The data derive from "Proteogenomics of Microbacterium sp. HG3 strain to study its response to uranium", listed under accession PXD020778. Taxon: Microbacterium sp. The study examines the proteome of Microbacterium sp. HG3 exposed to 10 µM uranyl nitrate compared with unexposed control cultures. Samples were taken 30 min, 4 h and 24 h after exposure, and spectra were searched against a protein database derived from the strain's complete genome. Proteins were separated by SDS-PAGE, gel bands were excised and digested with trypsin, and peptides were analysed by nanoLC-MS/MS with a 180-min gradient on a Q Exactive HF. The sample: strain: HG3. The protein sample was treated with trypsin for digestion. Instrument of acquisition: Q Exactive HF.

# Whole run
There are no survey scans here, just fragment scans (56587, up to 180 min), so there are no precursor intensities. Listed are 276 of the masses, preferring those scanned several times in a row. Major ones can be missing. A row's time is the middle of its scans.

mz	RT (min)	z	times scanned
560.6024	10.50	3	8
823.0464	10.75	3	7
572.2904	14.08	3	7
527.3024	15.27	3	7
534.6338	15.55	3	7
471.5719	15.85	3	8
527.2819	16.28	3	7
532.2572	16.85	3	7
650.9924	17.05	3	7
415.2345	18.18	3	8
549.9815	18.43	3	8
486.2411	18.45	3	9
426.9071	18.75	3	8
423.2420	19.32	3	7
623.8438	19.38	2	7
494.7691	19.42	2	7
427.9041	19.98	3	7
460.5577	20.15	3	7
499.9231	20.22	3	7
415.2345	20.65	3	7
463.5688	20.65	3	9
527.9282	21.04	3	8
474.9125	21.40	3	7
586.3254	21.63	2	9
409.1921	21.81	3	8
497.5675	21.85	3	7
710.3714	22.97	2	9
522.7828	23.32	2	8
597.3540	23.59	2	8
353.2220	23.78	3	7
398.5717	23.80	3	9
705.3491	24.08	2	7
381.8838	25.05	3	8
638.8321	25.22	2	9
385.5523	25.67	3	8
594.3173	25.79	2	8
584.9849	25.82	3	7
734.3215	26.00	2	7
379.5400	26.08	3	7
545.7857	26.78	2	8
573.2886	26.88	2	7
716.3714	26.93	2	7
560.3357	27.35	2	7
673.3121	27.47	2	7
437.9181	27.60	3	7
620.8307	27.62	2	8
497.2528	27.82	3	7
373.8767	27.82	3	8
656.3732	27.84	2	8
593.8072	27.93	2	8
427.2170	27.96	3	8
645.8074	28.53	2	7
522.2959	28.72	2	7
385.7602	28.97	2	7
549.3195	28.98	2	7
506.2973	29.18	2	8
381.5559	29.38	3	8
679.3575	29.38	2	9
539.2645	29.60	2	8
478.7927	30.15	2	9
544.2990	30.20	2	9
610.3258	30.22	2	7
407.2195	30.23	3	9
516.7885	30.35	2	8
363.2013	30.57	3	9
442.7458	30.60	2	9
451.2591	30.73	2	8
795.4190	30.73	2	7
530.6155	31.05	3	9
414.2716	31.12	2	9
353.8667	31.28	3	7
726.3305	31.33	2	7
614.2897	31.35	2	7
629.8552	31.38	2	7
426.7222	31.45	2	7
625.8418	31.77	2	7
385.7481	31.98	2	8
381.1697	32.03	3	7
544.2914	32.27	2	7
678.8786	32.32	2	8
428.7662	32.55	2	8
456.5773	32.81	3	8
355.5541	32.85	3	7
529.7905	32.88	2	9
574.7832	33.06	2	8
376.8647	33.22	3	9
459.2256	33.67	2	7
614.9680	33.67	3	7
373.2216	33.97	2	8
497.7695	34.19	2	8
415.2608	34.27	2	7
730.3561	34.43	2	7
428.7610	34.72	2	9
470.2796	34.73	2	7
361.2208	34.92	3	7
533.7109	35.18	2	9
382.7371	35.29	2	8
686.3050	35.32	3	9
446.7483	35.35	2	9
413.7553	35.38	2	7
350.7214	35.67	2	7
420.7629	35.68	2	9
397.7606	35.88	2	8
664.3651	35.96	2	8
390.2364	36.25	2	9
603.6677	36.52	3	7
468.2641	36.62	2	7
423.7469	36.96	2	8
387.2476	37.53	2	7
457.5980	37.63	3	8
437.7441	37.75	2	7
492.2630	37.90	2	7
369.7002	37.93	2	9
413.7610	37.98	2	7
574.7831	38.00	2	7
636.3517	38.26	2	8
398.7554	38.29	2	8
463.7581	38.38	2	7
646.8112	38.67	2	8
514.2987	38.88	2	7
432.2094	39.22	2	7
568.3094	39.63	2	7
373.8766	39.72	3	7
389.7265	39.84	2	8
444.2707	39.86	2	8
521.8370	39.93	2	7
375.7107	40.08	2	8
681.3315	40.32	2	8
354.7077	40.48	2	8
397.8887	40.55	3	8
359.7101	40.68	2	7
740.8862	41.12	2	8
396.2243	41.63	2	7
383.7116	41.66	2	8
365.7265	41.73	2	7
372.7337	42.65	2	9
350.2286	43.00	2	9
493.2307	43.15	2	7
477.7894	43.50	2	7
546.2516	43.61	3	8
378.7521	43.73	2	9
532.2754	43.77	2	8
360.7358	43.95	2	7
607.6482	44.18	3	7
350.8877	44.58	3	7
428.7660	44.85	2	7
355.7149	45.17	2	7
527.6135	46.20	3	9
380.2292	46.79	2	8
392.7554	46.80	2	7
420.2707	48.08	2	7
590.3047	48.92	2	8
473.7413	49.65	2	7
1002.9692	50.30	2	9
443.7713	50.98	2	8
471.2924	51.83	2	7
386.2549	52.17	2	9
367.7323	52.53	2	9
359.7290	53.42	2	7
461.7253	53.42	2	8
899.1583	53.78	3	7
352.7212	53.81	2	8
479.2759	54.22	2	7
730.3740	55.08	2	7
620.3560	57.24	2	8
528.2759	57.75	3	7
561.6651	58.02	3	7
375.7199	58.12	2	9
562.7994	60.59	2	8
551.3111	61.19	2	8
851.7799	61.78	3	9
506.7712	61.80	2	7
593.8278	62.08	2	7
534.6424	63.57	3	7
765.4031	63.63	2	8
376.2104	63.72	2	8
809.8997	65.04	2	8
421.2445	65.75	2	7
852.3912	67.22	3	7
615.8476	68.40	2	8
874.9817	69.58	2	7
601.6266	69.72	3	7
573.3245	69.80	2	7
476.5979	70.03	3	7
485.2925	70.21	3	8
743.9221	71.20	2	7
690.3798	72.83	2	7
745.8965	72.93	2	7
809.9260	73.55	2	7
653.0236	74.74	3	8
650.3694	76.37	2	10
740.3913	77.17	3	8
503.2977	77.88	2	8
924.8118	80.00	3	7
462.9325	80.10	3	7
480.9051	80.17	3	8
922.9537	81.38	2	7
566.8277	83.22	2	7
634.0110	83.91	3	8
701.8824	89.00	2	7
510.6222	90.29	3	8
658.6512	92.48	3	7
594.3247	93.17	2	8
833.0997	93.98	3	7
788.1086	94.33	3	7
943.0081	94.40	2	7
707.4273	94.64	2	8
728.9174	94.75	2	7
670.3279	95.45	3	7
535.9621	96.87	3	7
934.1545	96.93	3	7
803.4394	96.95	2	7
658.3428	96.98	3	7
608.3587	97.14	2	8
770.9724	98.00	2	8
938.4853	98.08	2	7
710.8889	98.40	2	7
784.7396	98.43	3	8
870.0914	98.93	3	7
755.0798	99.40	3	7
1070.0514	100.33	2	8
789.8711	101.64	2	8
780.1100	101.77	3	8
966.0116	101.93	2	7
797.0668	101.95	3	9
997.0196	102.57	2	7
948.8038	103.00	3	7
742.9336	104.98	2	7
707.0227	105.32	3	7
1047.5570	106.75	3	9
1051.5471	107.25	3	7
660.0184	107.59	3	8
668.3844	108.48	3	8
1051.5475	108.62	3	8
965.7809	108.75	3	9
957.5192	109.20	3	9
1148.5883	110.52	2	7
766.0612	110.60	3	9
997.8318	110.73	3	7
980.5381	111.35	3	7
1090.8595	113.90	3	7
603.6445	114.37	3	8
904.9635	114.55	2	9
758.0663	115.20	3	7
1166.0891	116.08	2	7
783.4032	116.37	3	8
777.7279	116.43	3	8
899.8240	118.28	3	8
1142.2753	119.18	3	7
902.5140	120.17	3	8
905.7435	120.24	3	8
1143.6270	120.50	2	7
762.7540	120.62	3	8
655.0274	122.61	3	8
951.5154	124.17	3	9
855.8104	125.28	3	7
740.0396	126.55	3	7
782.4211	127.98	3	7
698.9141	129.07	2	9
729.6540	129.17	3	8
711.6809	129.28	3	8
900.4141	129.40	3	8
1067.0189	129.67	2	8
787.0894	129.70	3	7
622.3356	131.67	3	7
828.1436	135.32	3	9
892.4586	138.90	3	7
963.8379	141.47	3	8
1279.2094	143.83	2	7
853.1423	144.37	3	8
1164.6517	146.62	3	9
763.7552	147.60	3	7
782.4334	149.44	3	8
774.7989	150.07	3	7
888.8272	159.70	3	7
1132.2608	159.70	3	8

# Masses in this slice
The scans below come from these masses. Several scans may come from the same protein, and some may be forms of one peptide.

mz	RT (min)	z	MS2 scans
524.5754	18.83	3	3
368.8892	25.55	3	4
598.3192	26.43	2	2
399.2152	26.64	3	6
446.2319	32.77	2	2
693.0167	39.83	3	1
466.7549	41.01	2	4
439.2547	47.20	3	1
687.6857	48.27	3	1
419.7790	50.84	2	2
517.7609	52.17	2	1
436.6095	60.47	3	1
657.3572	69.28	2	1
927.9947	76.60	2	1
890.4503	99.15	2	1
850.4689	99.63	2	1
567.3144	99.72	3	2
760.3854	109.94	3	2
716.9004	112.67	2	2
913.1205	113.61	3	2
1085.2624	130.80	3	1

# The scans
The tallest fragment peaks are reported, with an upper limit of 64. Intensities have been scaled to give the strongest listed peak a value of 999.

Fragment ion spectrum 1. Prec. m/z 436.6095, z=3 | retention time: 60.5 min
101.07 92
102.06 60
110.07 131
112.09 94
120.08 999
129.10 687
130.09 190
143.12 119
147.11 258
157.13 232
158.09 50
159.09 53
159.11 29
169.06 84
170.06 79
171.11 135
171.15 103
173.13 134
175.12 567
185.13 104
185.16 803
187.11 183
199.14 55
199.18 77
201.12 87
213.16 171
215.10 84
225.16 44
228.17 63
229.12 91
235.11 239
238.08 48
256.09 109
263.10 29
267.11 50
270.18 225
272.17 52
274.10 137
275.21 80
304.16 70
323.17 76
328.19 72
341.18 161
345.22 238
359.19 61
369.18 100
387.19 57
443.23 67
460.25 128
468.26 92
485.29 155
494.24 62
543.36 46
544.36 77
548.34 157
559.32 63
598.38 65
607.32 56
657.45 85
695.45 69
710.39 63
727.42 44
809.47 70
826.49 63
ID: VIGLVVEIPGRR 99%
Ions assigned:
- 102.06: imm(E)
- 112.09: imm(R-NH3)
- 158.09: y1-NH3
- 175.12: y1
- 185.16: a2
- 213.16: b2
- 270.18: b3
- 328.19: int VVE
- 468.26: y4-NH3
- 485.29: y4
- 548.34: y10 2+
- 598.38: y5
- 710.39: y6-NH3
- 727.42: y6
- 809.47: y7-NH3
- 826.49: y7

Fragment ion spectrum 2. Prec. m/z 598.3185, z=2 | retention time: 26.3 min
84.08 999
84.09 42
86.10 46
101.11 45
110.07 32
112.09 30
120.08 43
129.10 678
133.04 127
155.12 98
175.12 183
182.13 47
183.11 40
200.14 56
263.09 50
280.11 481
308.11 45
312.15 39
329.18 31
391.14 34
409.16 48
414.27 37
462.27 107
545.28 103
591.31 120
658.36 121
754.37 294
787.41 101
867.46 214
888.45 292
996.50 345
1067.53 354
ID: KAELYELSSR 99%
Ions assigned:
- 84.08: imm(K-NH3)
- 86.10: imm(L/I)
- 101.11: a1
- 112.09: imm(R-NH3)
- 175.12: y1
- 182.13: b2-H2O
- 183.11: b2-NH3
- 200.14: b2
- 312.15: b3-NH3
- 329.18: b3
- 462.27: y4
- 591.31: y5
- 754.37: y6
- 867.46: y7
- 996.50: y8
- 1067.53: y9

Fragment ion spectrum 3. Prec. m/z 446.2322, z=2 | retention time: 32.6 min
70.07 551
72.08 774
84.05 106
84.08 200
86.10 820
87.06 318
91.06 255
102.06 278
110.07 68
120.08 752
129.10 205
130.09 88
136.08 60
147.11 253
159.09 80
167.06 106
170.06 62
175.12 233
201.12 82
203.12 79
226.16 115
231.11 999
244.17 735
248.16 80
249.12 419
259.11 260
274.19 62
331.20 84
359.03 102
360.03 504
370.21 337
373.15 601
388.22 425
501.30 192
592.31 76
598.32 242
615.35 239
ID: EFNLGSPK 99%
Ions assigned:
- 70.07: imm(P)
- 84.05: imm(E-H2O)
- 84.08: imm(K-NH3)
- 86.10: imm(L/I)
- 87.06: imm(N)
- 102.06: a1
- 120.08: imm(F)
- 129.10: y1-H2O
- 130.09: y1-NH3
- 147.11: y1
- 226.16: y2-H2O
- 244.17: y2
- 249.12: a2
- 259.11: b2-H2O
- 331.20: y3
- 370.21: y4-H2O
- 373.15: b3-H2O
- 388.22: y4
- 501.30: y5
- 598.32: y6-NH3
- 615.35: y6

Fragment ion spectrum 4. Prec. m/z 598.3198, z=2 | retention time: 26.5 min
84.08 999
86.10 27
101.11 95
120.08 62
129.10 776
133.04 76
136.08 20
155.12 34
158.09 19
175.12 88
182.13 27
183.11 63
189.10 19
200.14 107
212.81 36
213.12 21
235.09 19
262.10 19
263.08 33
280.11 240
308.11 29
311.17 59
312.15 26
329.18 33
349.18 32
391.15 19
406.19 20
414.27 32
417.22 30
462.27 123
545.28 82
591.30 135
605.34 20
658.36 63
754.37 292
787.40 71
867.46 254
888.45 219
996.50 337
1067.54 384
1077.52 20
Same precursor as scan 2 and at about the same time. Shared peaks include scan 2's b3, y1, y4, y5, y6, y7, y8 and y9.
ID: KAELYELSSR 99%
Ions assigned:
- 84.08: imm(K-NH3)
- 86.10: imm(L/I)
- 101.11: a1
- 136.08: imm(Y)
- 158.09: y1-NH3
- 175.12: y1
- 182.13: b2-H2O
- 183.11: b2-NH3
- 200.14: b2
- 311.17: b3-H2O
- 312.15: b3-NH3
- 329.18: b3
- 349.18: y3
- 406.19: int ELY
- 462.27: y4
- 591.30: y5
- 754.37: y6
- 867.46: y7
- 996.50: y8
- 1067.54: y9

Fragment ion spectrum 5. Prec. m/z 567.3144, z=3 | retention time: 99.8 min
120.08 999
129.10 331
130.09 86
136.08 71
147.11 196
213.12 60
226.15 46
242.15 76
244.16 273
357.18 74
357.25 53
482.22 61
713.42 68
ID: QLQEVLFEDLQLPK 85%
Ions assigned:
- 120.08: imm(F)
- 129.10: y1-H2O
- 130.09: y1-NH3
- 147.11: y1
- 226.15: y2-H2O
- 242.15: b2
- 244.16: y2
- 357.18: int QEV
- 357.25: y3
- 482.22: b4-NH3
- 713.42: y6

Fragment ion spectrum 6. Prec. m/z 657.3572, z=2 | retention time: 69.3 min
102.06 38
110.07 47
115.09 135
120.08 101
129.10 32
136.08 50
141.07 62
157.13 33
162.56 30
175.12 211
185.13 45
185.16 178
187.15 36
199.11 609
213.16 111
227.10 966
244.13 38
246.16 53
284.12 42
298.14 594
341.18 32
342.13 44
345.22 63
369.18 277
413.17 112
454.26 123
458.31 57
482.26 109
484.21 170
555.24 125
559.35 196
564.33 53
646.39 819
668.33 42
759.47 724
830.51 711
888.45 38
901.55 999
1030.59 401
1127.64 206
ID: ADPEAALSTIVAR 99%
Ions assigned:
- 102.06: imm(E)
- 157.13: int AL-CO
- 175.12: y1
- 185.13: int AL
- 185.16: int IV-CO
- 199.11: int PE-CO
- 213.16: int IV
- 227.10: int PE
- 246.16: y2
- 284.12: b3
- 298.14: int PEA
- 345.22: y3
- 369.18: int PEAA
- 413.17: b4
- 458.31: y4
- 482.26: int PEAAL
- 484.21: b5
- 555.24: b6
- 559.35: y5
- 564.33: y11 2+
- 646.39: y6
- 668.33: b7
- 759.47: y7
- 830.51: y8
- 901.55: y9
- 1030.59: y10
- 1127.64: y11

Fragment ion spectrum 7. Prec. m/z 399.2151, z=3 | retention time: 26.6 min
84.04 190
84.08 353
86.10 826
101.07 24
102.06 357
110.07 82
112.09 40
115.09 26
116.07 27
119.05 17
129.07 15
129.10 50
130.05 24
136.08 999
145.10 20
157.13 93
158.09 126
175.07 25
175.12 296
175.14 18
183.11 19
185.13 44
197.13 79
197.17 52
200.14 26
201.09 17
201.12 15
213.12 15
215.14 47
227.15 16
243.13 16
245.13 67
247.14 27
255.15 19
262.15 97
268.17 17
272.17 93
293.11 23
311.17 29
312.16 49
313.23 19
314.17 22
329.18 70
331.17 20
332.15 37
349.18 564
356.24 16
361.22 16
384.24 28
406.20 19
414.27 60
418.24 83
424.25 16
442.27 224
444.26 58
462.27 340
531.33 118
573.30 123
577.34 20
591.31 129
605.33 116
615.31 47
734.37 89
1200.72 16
The same neutral mass as scan 2, in a different charge state and at about the same time. Recurring here: that scan's b2, b3, y1, y4 and y5.
ID: KAELYELSSR 99%
Ions assigned:
- 84.04: imm(E-H2O)
- 84.08: imm(K-NH3)
- 86.10: imm(L/I)
- 102.06: imm(E)
- 112.09: imm(R-NH3)
- 136.08: imm(Y)
- 158.09: y1-NH3
- 175.07: int SS
- 175.12: y1
- 183.11: b2-NH3
- 200.14: b2
- 201.09: int AE
- 201.12: int LS
- 213.12: b4-NH3 2+
- 215.14: int EL-CO
- 243.13: int EL
- 245.13: y2-NH3
- 262.15: y2
- 293.11: int YE
- 311.17: b3-H2O
- 312.16: b3-NH3
- 314.17: int AEL
- 329.18: b3
- 331.17: y3-H2O
- 332.15: y3-NH3
- 349.18: y3
- 406.20: int ELY
- 414.27: a4
- 424.25: b4-H2O
- 442.27: b4
- 444.26: y4-H2O
- 462.27: y4
- 573.30: y5-H2O
- 577.34: a5
- 591.31: y5
- 605.33: b5
- 734.37: b6

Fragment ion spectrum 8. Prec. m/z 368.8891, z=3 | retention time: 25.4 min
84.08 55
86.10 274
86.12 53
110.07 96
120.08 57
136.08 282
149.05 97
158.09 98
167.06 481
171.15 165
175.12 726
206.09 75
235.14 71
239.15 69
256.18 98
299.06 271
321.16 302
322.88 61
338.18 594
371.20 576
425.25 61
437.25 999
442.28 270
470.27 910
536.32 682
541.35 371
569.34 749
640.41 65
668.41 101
ID: VRDVVVVYR 99%
Ions assigned:
- 120.08: b2-NH3 2+
- 136.08: imm(Y)
- 158.09: y1-NH3
- 175.12: y1
- 239.15: b2-NH3
- 256.18: b2
- 321.16: y2-NH3
- 338.18: y2
- 371.20: b3
- 437.25: y3
- 442.28: a4
- 470.27: b4
- 536.32: y4
- 541.35: a5
- 569.34: b5
- 640.41: a6
- 668.41: b6

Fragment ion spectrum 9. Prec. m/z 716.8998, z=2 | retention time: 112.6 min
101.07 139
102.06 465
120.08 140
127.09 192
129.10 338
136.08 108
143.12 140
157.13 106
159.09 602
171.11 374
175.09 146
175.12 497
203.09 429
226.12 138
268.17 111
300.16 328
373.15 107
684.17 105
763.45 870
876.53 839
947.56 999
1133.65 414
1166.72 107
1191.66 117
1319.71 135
ID: LGEWAISQLFLR 99%
Ions assigned:
- 101.07: imm(Q)
- 102.06: imm(E)
- 120.08: imm(F)
- 143.12: a2
- 159.09: imm(W)
- 171.11: b2
- 175.12: y1
- 300.16: b3
- 763.45: y6
- 876.53: y7
- 947.56: y8
- 1133.65: y9
- 1319.71: y11

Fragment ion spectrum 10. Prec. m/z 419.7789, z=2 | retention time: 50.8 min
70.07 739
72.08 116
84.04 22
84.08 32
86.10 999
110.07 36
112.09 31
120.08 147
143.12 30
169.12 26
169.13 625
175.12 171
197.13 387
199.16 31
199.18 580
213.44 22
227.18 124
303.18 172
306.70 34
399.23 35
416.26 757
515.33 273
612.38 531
ID: LLPVIGAR 85%; LIPVIGAR 10%
I/L variants: identical fragment masses.
Ions assigned for the first candidate:
- 70.07: imm(P)
- 72.08: imm(V)
- 86.10: imm(L/I)
- 112.09: imm(R-NH3)
- 169.13: int PV-CO
- 175.12: y1
- 197.13: int PV
- 199.18: a2
- 227.18: b2
- 303.18: y3
- 306.70: y6 2+
- 399.23: y4-NH3
- 416.26: y4
- 515.33: y5
- 612.38: y6

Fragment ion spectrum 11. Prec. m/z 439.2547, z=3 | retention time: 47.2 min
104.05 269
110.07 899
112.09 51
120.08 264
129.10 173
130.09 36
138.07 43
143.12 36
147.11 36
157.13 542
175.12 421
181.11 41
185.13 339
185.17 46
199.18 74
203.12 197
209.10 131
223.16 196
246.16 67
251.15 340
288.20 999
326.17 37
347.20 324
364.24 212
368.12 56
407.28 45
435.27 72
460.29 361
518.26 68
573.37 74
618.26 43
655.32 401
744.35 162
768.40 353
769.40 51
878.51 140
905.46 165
ID: IALLHIHDDLR 99%
Ions assigned:
- 110.07: imm(H)
- 112.09: imm(R-NH3)
- 157.13: a2
- 175.12: y1
- 185.13: b2
- 223.16: int LH-CO
- 251.15: int LH
- 288.20: y2
- 364.24: int LLH
- 368.12: int HDD
- 435.27: int ALLH
- 518.26: y4
- 655.32: y5
- 768.40: y6
- 905.46: y7
Apparently also in the isolation window: MVAHTGFLITAR (3+), giving y2 246.16, y3 347.20, y4 460.29, y5 573.37, b7 744.35, y8 878.51

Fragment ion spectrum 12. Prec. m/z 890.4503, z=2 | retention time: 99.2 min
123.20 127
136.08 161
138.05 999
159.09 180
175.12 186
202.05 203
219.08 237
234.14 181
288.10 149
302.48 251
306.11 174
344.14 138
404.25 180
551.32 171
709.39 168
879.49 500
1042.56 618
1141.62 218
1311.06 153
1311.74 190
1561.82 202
ID: AM[+15.9949]SYGLVYGLSAFGLSK 99%
Ions assigned:
- 136.08: imm(Y)
- 219.08: b2
- 234.14: y2
- 288.10: b3-H2O
- 306.11: b3
- 404.25: y4
- 551.32: y5
- 709.39: y7
- 879.49: y9
- 1042.56: y10
- 1141.62: y11
- 1311.74: y13
- 1561.82: y15

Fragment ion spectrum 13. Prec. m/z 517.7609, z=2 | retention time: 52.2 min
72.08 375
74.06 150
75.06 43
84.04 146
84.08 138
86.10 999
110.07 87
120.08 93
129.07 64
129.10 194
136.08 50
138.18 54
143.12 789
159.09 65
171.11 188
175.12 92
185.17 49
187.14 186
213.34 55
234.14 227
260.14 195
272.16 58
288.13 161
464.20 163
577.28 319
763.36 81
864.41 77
ID: GITWIDDSK 99%
Ions assigned:
- 74.06: imm(T)
- 84.08: imm(K-NH3)
- 86.10: imm(L/I)
- 129.10: y1-H2O
- 143.12: a2
- 159.09: imm(W)
- 171.11: b2
- 234.14: y2
- 260.14: int TW-CO
- 272.16: b3
- 288.13: int TW
- 464.20: y4
- 577.28: y5
- 763.36: y6
- 864.41: y7

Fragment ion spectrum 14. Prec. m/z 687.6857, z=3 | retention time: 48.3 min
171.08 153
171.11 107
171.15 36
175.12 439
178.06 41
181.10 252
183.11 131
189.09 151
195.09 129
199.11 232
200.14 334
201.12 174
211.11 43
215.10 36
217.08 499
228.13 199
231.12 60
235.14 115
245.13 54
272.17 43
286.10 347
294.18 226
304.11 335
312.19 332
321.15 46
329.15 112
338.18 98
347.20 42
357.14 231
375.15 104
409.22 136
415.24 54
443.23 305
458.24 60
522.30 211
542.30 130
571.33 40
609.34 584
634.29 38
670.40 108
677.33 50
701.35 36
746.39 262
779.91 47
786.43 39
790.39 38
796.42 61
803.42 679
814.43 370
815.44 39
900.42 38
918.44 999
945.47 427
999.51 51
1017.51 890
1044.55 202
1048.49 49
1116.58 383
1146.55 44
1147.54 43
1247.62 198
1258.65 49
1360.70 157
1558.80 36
ID: TDSAKPTLMVVDGHSLAYR 99%
Ions assigned:
- 171.11: int PT-CO
- 175.12: y1
- 181.10: int PT-H2O
- 183.11: int SL-H2O
- 189.09: a2
- 195.09: int GH
- 199.11: int PT
- 200.14: int AK
- 201.12: int SL
- 215.10: int VD
- 217.08: b2
- 231.12: int MV
- 245.13: int LM
- 286.10: b3-H2O
- 294.18: int PTL-H2O
- 304.11: b3
- 312.19: int PTL
- 321.15: y2-NH3
- 338.18: y2
- 357.14: b4-H2O
- 375.15: b4
- 409.22: y3
- 443.23: int PTLM
- 522.30: y4
- 542.30: int PTLMV
- 609.34: y5
- 701.35: b7
- 746.39: y6
- 779.91: y14 2+
- 796.42: b8-H2O
- 803.42: y7
- 814.43: b8
- 918.44: y8
- 945.47: b9
- 999.51: y9-H2O
- 1017.51: y9
- 1116.58: y10
- 1247.62: y11
- 1258.65: b12
- 1360.70: y12
- 1558.80: y14

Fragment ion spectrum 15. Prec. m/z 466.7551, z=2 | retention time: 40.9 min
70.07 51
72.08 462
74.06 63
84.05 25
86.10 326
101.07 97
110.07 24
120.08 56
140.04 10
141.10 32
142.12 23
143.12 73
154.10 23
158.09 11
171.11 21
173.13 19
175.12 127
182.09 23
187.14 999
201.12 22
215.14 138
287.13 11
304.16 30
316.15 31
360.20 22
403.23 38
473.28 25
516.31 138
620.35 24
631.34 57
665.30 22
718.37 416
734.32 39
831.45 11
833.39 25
ID: TLSDLVER 99%
Ions assigned:
- 72.08: imm(V)
- 74.06: a1
- 84.05: imm(E-H2O)
- 86.10: imm(L/I)
- 158.09: y1-NH3
- 173.13: int LS-CO
- 175.12: y1
- 187.14: a2
- 201.12: int LS
- 215.14: b2
- 287.13: y2-NH3
- 304.16: y2
- 316.15: int LSD
- 403.23: y3
- 516.31: y4
- 631.34: y5
- 718.37: y6
- 831.45: y7

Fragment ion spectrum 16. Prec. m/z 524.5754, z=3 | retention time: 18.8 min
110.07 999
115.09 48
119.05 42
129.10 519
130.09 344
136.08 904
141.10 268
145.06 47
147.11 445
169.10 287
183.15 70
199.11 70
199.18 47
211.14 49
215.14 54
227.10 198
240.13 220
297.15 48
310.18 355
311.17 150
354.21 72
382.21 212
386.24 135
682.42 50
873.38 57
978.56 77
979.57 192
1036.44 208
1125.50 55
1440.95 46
ID: HSFRTDEYPEYK 90%
Ions assigned:
- 110.07: imm(H)
- 129.10: y1-H2O
- 130.09: y1-NH3
- 136.08: imm(Y)
- 147.11: y1
- 199.11: int PE-CO
- 227.10: int PE
- 310.18: y2
- 873.38: b7
- 1036.44: b8

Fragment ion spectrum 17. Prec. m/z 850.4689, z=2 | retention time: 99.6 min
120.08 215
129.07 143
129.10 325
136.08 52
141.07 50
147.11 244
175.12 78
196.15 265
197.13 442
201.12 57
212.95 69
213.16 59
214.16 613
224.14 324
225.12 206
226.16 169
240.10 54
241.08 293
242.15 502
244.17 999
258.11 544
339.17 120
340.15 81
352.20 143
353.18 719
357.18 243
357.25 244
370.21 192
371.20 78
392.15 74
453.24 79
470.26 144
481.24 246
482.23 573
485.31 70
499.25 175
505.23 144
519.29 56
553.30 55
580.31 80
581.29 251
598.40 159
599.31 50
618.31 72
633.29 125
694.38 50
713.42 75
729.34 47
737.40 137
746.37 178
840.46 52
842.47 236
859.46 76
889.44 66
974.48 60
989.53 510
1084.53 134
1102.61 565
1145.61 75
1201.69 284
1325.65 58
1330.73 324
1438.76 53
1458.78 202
The same neutral mass as scan 5, at another charge and at about the same time. The peaks in common include that scan's b2, y1, y2, y3 and y6.
ID: QLQEVLFEDLQLPK 98%
Ions assigned:
- 120.08: imm(F)
- 129.10: y1-H2O
- 147.11: y1
- 213.16: int VL
- 214.16: a2
- 224.14: b2-H2O
- 225.12: b2-NH3
- 226.16: y2-H2O
- 240.10: int QE-H2O
- 242.15: b2
- 244.17: y2
- 258.11: int QE
- 339.17: int QEV-H2O
- 352.20: b3-H2O
- 353.18: b3-NH3
- 357.18: int QEV
- 357.25: y3
- 370.21: b3
- 371.20: int LQE
- 392.15: int FED
- 470.26: int LQEV
- 481.24: b4-H2O
- 482.23: b4-NH3
- 485.31: y4
- 499.25: b4
- 505.23: int LFED
- 580.31: b5-H2O
- 581.29: b5-NH3
- 598.40: y5
- 694.38: b6-NH3
- 713.42: y6
- 840.46: b7-H2O
- 842.47: y7
- 989.53: y8
- 1084.53: b9-H2O
- 1102.61: y9
- 1201.69: y10
- 1330.73: y11
- 1438.76: b12-H2O
- 1458.78: y12

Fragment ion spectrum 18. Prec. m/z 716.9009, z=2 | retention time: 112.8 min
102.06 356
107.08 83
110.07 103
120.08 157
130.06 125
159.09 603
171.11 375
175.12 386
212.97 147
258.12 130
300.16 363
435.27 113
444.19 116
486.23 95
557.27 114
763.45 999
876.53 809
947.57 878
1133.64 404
Same precursor as scan 9 and at about the same time. Recurring here: that scan's b2, b3, y1, y6, y7, y8 and y9.
ID: LGEWAISQLFLR 99%
Ions assigned:
- 102.06: imm(E)
- 120.08: imm(F)
- 159.09: imm(W)
- 171.11: b2
- 175.12: y1
- 258.12: int WA
- 300.16: b3
- 435.27: y3
- 444.19: int GEWA
- 486.23: b4
- 557.27: b5
- 763.45: y6
- 876.53: y7
- 947.57: y8
- 1133.64: y9

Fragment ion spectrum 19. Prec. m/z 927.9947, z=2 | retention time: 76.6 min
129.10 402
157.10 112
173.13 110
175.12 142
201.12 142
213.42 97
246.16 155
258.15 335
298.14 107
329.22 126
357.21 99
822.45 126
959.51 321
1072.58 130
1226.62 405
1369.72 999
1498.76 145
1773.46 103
ID: SLGVEPEAIHTALQSFR 90%
Ions assigned:
- 129.10: int GV-CO
- 157.10: int GV
- 173.13: a2
- 175.12: y1
- 201.12: b2
- 258.15: b3
- 298.14: int PEA
- 329.22: a4
- 357.21: b4
- 822.45: y7
- 959.51: y8
- 1072.58: y9
- 1369.72: y12
- 1498.76: y13

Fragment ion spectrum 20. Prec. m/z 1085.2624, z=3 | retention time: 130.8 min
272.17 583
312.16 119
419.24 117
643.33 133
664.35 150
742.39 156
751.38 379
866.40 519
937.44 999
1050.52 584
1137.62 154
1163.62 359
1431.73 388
ID: LTEEAVVVIPADRTEVLLAALLADSSGTFPR 90%
Ions assigned:
- 272.17: y2
- 419.24: y3
- 643.33: b6
- 664.35: y6
- 742.39: b7
- 751.38: y7
- 866.40: y8
- 937.44: y9
- 1050.52: y10
- 1163.62: y11

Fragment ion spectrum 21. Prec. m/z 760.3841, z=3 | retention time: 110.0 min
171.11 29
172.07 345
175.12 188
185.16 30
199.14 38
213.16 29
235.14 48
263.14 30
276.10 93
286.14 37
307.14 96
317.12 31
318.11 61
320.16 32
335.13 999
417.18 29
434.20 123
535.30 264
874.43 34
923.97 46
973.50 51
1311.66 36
ID: NGYVVADVDAALGRVEDAFAAR 60%
Ions assigned:
- 171.11: int VA
- 172.07: b2
- 175.12: y1
- 199.14: int VV
- 235.14: int YV-CO
- 263.14: int YV
- 286.14: int VAD
- 307.14: a3
- 317.12: b3-H2O
- 318.11: b3-NH3
- 320.16: int GYV
- 335.13: b3
- 417.18: b4-NH3
- 434.20: b4
- 535.30: y5

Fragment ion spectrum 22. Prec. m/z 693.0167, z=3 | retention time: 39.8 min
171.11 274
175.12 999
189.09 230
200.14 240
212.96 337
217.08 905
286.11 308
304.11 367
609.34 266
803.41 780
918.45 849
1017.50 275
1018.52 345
Against scan 14, the neutral mass is about 15.99 Da heavier. Recurring here: that scan's b2, b3, y1, y5, y7, y8 and y9.
ID: TDSAKPTLM[+15.9949]VVDGHSLAYR 90%
Ions assigned:
- 175.12: y1
- 189.09: a2
- 200.14: int AK
- 217.08: b2
- 286.11: b3-H2O
- 304.11: b3
- 609.34: y5
- 803.41: y7
- 918.45: y8
- 1017.50: y9

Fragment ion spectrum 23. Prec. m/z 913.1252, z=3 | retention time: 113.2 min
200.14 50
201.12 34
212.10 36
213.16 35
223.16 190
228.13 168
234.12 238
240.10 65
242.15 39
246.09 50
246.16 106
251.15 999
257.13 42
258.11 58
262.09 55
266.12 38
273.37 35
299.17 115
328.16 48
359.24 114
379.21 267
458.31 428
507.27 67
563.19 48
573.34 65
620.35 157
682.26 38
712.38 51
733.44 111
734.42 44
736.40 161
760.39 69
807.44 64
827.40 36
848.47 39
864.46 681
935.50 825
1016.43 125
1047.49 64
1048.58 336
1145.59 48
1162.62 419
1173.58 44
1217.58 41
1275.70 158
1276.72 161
ID: no peptide assigned

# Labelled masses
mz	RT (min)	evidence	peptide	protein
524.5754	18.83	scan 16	HSFRTDEYPEYK	polA
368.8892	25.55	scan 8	VRDVVVVYR	CBS domain-containing protein (A0A4Y4B508)
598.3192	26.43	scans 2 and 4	KAELYELSSR	-
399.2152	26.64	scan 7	KAELYELSSR	-
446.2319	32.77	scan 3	EFNLGSPK	polA
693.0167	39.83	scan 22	TDSAKPTLM[+15.9949]VVDGHSLAYR	polA
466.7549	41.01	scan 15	TLSDLVER	polA
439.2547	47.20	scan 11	IALLHIHDDLR	polA
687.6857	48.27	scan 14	TDSAKPTLMVVDGHSLAYR	polA
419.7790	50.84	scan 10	LLPVIGAR	murD
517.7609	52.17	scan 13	GITWIDDSK	murD
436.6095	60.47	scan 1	VIGLVVEIPGRR	CBS domain-containing protein (A0A4Y4B508)
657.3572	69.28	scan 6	ADPEAALSTIVAR	Phosphate acetyltransferase (A0AAD3X389)
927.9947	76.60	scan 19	SLGVEPEAIHTALQSFR	a variant or close relative of murD
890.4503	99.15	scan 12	AM[+15.9949]SYGLVYGLSAFGLSK	polA
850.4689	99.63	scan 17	QLQEVLFEDLQLPK	polA
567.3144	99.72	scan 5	QLQEVLFEDLQLPK	polA
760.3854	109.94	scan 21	NGYVVADVDAALGRVEDAFAAR (uncertain)	-
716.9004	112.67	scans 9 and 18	LGEWAISQLFLR	CBS domain-containing protein (A0A4Y4B508)
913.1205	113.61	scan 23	not assigned	-
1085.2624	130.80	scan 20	LTEEAVVVIPADRTEVLLAALLADSSGTFPR	Phosphate acetyltransferase (A0AAD3X389)

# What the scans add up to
- Scans 1, 8, 9 and 18: 3 peptides of CBS domain-containing protein (F6W70_05555, A0A4Y4B508, Microbacterium maritypicum). These scans cover residues 27-35, 42-53 and 120-131 of its 421 residues.
- Scans 3, 5, 11, 12, 14, 15, 16, 17 and 22: 7 peptides of DNA polymerase I (polA, A0A4Y4B5C0, Microbacterium maritypicum). These scans cover residues 2-20, 69-80, 418-425, 525-546, 707-723 and 806-816 of its 877 residues.
- Scans 6 and 20: 2 peptides of Phosphate acetyltransferase (F6W70_03485, A0AAD3X389, Microbacterium maritypicum). These scans cover residues 77-89 and 260-290 of its 710 residues.
- Scans 10, 13 and 19: 3 peptides of UDP-N-acetylmuramoylalanine--D-glutamate ligase (murD, A0AAJ5VDN7, Microbacterium maritypicum) or of its close relatives.